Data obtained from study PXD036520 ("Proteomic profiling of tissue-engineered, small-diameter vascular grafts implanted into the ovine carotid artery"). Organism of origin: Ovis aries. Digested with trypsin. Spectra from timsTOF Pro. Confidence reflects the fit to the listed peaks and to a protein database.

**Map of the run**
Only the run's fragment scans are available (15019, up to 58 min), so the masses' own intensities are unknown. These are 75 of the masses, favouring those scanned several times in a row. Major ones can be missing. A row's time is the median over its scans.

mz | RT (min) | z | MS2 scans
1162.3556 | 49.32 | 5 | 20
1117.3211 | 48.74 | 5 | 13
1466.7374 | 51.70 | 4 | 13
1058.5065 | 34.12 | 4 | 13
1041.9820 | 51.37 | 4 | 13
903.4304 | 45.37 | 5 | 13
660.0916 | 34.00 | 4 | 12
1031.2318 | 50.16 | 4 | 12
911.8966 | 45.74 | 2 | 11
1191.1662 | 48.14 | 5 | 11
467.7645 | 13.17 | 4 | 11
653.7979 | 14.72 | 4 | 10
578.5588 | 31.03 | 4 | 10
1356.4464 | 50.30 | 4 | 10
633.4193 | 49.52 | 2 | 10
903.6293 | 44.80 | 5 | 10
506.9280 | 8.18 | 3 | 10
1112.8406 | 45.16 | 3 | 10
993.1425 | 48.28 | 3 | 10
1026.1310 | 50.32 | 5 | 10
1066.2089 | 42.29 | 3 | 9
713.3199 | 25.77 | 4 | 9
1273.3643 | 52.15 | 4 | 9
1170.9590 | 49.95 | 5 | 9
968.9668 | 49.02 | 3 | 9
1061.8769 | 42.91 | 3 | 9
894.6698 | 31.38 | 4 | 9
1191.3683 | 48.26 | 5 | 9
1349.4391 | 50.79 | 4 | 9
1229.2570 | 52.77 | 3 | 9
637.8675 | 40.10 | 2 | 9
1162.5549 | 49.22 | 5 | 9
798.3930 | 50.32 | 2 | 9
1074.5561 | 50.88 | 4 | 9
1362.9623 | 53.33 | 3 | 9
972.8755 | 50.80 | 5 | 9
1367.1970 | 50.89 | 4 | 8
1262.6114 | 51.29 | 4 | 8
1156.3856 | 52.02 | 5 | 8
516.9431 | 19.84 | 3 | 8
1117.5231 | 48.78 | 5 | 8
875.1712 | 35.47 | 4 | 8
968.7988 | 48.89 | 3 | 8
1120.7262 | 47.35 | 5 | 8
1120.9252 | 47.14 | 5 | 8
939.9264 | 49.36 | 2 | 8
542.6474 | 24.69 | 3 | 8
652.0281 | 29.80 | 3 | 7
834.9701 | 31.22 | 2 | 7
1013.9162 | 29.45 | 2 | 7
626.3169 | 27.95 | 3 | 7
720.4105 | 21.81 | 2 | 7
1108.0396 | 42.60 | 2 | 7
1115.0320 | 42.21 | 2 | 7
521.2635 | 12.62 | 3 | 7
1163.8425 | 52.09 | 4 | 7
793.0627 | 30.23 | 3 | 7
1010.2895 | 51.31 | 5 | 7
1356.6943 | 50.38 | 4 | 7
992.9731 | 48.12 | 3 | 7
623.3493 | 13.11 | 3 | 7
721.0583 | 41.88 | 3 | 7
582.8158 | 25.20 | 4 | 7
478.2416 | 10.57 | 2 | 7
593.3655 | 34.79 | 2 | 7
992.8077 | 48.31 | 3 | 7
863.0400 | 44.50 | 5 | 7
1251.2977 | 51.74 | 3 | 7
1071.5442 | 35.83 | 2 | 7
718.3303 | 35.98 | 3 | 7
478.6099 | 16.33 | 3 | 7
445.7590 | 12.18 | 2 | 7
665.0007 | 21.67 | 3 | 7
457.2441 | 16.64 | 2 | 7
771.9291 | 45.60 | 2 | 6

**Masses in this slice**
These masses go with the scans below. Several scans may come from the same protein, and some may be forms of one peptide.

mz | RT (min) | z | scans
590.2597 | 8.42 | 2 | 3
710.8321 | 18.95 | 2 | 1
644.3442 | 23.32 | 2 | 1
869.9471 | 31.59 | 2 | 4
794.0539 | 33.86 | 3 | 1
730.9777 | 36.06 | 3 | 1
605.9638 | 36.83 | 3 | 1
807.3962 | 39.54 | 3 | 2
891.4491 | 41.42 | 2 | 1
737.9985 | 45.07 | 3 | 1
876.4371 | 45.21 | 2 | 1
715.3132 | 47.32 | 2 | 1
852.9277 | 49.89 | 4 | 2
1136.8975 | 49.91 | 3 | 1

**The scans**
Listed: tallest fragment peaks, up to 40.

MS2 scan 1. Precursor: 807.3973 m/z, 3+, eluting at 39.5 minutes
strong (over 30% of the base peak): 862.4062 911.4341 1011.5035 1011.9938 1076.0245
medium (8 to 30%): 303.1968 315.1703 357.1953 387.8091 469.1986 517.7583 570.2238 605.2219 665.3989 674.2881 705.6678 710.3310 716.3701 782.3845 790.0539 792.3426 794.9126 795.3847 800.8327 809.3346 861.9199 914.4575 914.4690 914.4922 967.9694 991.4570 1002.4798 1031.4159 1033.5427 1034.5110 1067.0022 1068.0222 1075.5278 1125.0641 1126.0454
Match: unknown

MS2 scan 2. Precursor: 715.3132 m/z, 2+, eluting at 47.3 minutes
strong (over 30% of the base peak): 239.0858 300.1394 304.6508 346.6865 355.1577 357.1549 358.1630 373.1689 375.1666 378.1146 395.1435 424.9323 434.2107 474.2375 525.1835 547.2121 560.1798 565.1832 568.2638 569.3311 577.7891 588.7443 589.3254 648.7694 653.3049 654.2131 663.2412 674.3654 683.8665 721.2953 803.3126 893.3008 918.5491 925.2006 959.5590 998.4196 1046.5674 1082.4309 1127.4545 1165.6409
Match: MVGSVEFDMMNAV, 0.90
Marked peaks: 357.1549 (b4-H2O); 375.1666 (b4); 434.2107 (y4); 474.2375 (b5); 663.2412 (y6-NH3); 1127.4545 (b10)

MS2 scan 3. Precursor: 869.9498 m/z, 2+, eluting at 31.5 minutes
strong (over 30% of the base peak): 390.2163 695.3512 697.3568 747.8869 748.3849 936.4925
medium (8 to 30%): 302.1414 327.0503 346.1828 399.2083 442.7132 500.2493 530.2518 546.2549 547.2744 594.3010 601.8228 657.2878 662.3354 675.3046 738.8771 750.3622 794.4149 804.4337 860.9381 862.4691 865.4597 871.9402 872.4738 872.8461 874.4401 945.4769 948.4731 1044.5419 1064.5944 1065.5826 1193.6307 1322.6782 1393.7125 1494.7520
Match: MLTAEEKAAVTGFWGK, 0.99
Marked peaks: 346.1828 (b3); 390.2163 (y3); 399.2083 (b4-H2O); 546.2549 (b5); 594.3010 (y5); 657.2878 (b6-H2O); 675.3046 (b6); 695.3512 (y6); 697.3568 (y13++); 738.8771 (y14-H2O++); 747.8869 (y14++); 748.3849 (y14++ isotope); 794.4149 (y7); 804.4337 (y15++); 860.9381 (p-H2O++); 865.4597 (y8); 874.4401 (b8); 936.4925 (y9); 945.4769 (b9); 1044.5419 (b10); 1064.5944 (y10); 1193.6307 (y11); 1322.6782 (y12); 1393.7125 (y13); 1494.7520 (y14)

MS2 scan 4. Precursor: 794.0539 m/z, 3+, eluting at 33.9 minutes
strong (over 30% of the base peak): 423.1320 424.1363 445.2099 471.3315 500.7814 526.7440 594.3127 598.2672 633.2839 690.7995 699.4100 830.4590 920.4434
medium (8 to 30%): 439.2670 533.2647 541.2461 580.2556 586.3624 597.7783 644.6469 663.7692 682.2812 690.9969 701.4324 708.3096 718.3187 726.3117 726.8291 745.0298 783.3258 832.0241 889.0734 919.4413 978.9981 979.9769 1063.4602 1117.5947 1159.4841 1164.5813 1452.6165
Match: FFEHFGDLSNADAVMNNPKVK, 0.90
Marked peaks: 439.2670 (int. NPKV); 471.3315 (y4); 500.7814 (y9++); 633.2839 (b11++); 682.2812 (b12-NH3++); 690.7995 (b12++); 699.4100 (y6); 708.3096 (b5); 726.3117 (b13++); 745.0298 (y20+++); 830.4590 (y7); 978.9981 (y18++)

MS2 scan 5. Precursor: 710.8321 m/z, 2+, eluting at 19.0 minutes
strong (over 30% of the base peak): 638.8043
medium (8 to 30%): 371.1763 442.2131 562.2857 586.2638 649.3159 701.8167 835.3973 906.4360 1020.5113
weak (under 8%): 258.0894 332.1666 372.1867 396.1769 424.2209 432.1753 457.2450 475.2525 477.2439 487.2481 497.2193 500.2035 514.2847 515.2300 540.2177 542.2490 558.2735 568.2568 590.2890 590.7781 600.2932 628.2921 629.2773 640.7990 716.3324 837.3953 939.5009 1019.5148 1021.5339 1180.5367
Match: GSPC[+57.0215]LAWSSEQAK, 0.99
Marked peaks: 258.0894 (int. PC[+57.0215]); 371.1763 (int. PC[+57.0215]L); 432.1753 (int. SSEQ); 442.2131 (int. PC[+57.0215]LA); 457.2450 (y4-H2O); 475.2525 (y4); 497.2193 (b5-H2O); 515.2300 (b5); 558.2735 (a6); 562.2857 (y5); 568.2568 (b6-H2O); 586.2638 (b6); 628.2921 (int. PC[+57.0215]LAW); 638.8043 (y11++); 649.3159 (y6); 835.3973 (y7); 906.4360 (y8); 1019.5148 (y9)

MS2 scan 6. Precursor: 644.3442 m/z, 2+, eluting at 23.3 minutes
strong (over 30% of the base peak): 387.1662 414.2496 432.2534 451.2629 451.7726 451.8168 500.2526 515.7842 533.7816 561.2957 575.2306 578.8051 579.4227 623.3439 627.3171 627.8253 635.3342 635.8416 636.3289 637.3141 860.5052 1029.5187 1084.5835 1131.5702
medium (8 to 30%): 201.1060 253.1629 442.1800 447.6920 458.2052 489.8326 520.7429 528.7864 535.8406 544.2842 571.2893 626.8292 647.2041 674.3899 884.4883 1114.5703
Match: WAEALREISGR, 0.99
Marked peaks: 387.1662 (b3); 414.2496 (y4-H2O); 432.2534 (y4); 451.2629 (y8++); 458.2052 (b4); 515.7842 (y9++); 528.7864 (b9++); 561.2957 (y5); 571.2893 (b5); 635.3342 (p-H2O++); 635.8416 (p-NH3++); 884.4883 (y8-NH3); 1084.5835 (y10-NH3)

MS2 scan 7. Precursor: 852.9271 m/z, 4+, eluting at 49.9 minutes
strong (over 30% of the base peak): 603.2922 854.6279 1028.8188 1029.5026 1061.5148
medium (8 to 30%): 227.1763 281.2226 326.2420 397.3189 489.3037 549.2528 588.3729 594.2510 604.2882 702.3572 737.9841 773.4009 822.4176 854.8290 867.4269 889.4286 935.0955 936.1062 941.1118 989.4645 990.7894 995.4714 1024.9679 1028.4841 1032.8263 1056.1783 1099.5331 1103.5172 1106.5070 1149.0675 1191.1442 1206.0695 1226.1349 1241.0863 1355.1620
Match: LLVVYPWTQRFFEHFGDLSNADAVMNNPK, 0.90
Marked peaks: 227.1763 (b2); 326.2420 (b3); 588.3729 (b5); 603.2922 (y5); 702.3572 (y6); 773.4009 (y7); 941.1118 (y24+++); 995.4714 (y25+++); 1028.4841 (y26+++); 1028.8188 (y26+++ isotope); 1061.5148 (y27+++)

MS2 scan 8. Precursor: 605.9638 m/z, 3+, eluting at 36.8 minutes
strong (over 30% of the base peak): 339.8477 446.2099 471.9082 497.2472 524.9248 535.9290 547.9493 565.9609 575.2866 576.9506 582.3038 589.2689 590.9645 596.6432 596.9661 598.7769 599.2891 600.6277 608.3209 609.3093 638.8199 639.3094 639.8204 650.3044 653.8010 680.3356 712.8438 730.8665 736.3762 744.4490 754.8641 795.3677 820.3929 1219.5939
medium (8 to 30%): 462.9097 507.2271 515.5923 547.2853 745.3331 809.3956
Match: unknown

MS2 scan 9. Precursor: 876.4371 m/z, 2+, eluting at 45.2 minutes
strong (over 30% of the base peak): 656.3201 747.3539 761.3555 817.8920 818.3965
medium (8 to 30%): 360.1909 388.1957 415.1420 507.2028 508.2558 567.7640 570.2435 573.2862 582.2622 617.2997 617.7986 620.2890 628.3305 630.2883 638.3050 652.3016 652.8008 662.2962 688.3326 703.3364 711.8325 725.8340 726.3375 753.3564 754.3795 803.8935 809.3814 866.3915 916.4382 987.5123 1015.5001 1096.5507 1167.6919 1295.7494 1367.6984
Match: C[+39.9949]RDKLPYVC[+57.0215]QFAIV, 0.70
Marked peaks: 360.1909 (int. PYV); 415.1420 (b3); 507.2028 (int. C[+57.0215]QFA); 508.2558 (b8++); 638.3050 (b5-H2O); 652.3016 (b10++); 652.8008 (b10++ isotope); 656.3201 (b5); 725.8340 (b11++); 726.3375 (b11++ isotope); 761.3555 (b12++); 809.3814 (b13-NH3++); 817.8920 (b13++); 818.3965 (b13++ isotope); 916.4382 (b7); 987.5123 (a8); 1015.5001 (b8); 1096.5507 (y9)

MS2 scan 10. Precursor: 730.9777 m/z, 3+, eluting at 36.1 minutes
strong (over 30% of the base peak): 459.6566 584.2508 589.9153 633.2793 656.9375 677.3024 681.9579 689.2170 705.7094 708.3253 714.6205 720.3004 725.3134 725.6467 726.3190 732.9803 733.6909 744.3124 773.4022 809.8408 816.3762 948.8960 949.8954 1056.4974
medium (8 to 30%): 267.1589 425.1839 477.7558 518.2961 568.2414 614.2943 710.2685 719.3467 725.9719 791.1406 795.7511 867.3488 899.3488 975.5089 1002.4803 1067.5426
Match: FFEHFGDLSNADAVMNNPK plus a calcium ion in place of two protons (+37.947 Da), site not determined, 0.40
Marked peaks: 459.6566 (b7++); 589.9153 (y16+++); 681.9579 (y18+++); 708.3253 (b5); 725.3134 (p-NH3+++); 773.4022 (y7); 948.8960 (y17++); 1056.4974 (y10-NH3)

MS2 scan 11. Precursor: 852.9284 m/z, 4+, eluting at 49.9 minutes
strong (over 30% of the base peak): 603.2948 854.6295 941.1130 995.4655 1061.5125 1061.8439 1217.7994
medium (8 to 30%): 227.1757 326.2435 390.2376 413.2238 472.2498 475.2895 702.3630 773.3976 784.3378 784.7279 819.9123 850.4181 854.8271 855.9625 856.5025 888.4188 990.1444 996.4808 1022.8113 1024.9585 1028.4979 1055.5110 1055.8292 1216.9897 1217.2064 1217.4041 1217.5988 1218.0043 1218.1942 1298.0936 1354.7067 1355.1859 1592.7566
The same precursor as scan 7 and at about the same time. Recurring here: that scan's b3, y5, y6, y7, y24+++, y25+++, y26+++ and y27+++.
Match: LLVVYPWTQRFFEHFGDLSNADAVMNNPK, 0.90
Marked peaks: 227.1757 (b2); 326.2435 (b3); 472.2498 (y4); 475.2895 (int. LVVY); 603.2948 (y5); 702.3630 (y6); 773.3976 (y7); 888.4188 (y8); 941.1130 (y24+++); 995.4655 (y25+++); 1028.4979 (y26+++); 1055.5110 (y10-H2O); 1061.5125 (y27+++); 1061.8439 (y27+++ isotope); 1592.7566 (y15)

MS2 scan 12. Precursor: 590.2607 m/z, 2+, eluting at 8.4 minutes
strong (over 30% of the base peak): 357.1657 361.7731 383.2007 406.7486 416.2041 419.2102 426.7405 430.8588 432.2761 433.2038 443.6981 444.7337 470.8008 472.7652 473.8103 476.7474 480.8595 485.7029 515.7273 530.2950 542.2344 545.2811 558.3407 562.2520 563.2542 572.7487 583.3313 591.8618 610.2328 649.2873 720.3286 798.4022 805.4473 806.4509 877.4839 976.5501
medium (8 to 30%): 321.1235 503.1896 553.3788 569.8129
Match: [+42.0106]-ASGTTASEEER, 0.90
Marked peaks: 433.2038 (y3); 562.2520 (y4); 649.2873 (y5); 720.3286 (y6)

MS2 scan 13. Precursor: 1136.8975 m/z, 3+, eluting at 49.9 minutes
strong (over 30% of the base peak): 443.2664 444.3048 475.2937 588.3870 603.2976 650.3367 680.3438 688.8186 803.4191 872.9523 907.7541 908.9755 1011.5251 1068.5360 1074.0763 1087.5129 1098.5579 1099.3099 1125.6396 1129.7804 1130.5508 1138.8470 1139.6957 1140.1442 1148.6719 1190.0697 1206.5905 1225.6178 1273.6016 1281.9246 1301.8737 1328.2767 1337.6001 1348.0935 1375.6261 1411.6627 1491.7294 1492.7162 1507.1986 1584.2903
Match: LLVVYPWTQRFFEHFGDLSNADAVMNNPK, 0.60
Marked peaks: 588.3870 (b5); 603.2976 (y5); 908.9755 (b14++); 1068.5360 (b17++); 1225.6178 (b20++); 1273.6016 (y12); 1492.7162 (y25++)

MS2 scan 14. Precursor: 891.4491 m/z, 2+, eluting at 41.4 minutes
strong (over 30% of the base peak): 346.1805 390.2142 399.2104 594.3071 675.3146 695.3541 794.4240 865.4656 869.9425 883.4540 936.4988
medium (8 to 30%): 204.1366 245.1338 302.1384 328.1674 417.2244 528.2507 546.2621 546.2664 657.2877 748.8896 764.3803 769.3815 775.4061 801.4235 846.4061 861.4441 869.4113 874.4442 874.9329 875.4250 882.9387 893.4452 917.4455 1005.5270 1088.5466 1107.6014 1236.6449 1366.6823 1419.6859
Against scan 3, this peptide measures about 43.00 Da heavier. Shared peaks include scan 3's b5, b6, y3, y5, y6, y7, y8 and y9. Moved by the same mass, divided by the ion's charge: scan 3's b8 to 917.4455, y10 to 1107.6014, y11 to 1236.6449, y14++ to 769.3815.
Match: MLTAEEK[+43.0058]AAVTGFWGK, 0.90
Marked peaks: 204.1366 (y2); 245.1338 (b2); 302.1384 (int. TAE); 328.1674 (b3-H2O); 346.1805 (b3); 390.2142 (y3); 399.2104 (b4-H2O); 417.2244 (b4); 528.2507 (b5-H2O); 546.2621 (b5); 594.3071 (y5); 657.2877 (b6-H2O); 675.3146 (b6); 695.3541 (y6); 769.3815 (y14++); 794.4240 (y7); 846.4061 (b7); 865.4656 (y8); 882.9387 (p-NH3++); 917.4455 (b8); 936.4988 (y9); 1107.6014 (y10); 1236.6449 (y11); 1419.6859 (y13-NH3)

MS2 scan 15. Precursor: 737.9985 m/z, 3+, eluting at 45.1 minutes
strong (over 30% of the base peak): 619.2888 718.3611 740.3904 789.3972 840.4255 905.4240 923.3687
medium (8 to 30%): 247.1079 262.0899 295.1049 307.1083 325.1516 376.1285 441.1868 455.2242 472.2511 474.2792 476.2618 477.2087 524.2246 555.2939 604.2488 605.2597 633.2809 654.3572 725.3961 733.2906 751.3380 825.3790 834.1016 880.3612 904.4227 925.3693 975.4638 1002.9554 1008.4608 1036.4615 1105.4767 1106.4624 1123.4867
Match: [+43.0058]-FFEHFGDLSNADAVM[+15.9949]NNPK, 0.65
Marked peaks: 376.1285 (int. M[+15.9949]NN); 455.2242 (y4-NH3); 472.2511 (y4); 555.2939 (y5-CH4SO); 604.2488 (b4); 619.2888 (y5); 654.3572 (y6-CH4SO); 718.3611 (y6); 725.3961 (y7-CH4SO); 789.3972 (y7); 840.4255 (y8-CH4SO); 904.4227 (y8); 905.4240 (y8 isotope); 923.3687 (b7); 975.4638 (y9); 1002.9554 (y18-NH3++); 1008.4608 (a8); 1036.4615 (b8); 1105.4767 (b9-H2O); 1123.4867 (b9)

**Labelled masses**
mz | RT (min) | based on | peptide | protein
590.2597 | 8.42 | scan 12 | [+42.0106]-ASGTTASEEER | PRKAR1A
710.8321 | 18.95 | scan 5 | GSPC[+57.0215]LAWSSEQAK | Prothrombin (A0A835ZZW7)
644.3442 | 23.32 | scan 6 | WAEALREISGR | V-type proton ATPase catalytic subunit A (A0A6P7EWC9)
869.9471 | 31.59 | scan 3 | MLTAEEKAAVTGFWGK | HBB (or a close relative)
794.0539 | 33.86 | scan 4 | FFEHFGDLSNADAVMNNPKVK | HBB (or a close relative)
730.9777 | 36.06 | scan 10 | FFEHFGDLSNADAVMNNPK with a calcium ion in place of two protons (+37.947 Da); the site is not settled (only a guess) | HBB (or a close relative), if the peptide is right
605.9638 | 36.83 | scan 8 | unknown | -
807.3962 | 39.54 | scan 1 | unknown | -
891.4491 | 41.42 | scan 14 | MLTAEEK[+43.0058]AAVTGFWGK | HBB (or a close relative)
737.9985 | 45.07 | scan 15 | [+43.0058]-FFEHFGDLSNADAVM[+15.9949]NNPK (uncertain) | HBB (or a close relative), if the peptide is right
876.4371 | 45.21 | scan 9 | C[+39.9949]RDKLPYVC[+57.0215]QFAIV (uncertain) | C-type lectin domain-containing protein (A0A835ZRB5), if the peptide is right
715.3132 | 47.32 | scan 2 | MVGSVEFDMMNAV | STAT1
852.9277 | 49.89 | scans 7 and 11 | LLVVYPWTQRFFEHFGDLSNADAVMNNPK | HBB (or a close relative)
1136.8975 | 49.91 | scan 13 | LLVVYPWTQRFFEHFGDLSNADAVMNNPK (uncertain) | HBB (or a close relative), if the peptide is right

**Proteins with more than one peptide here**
- Scans 3, 4, 7, 11 and 14: 3 peptides of Hemoglobin subunit beta (HBB, P02075). These scans cover residues 1-16 and 30-60 of its 145 residues. Scans 10, 13 and 15 may belong here too.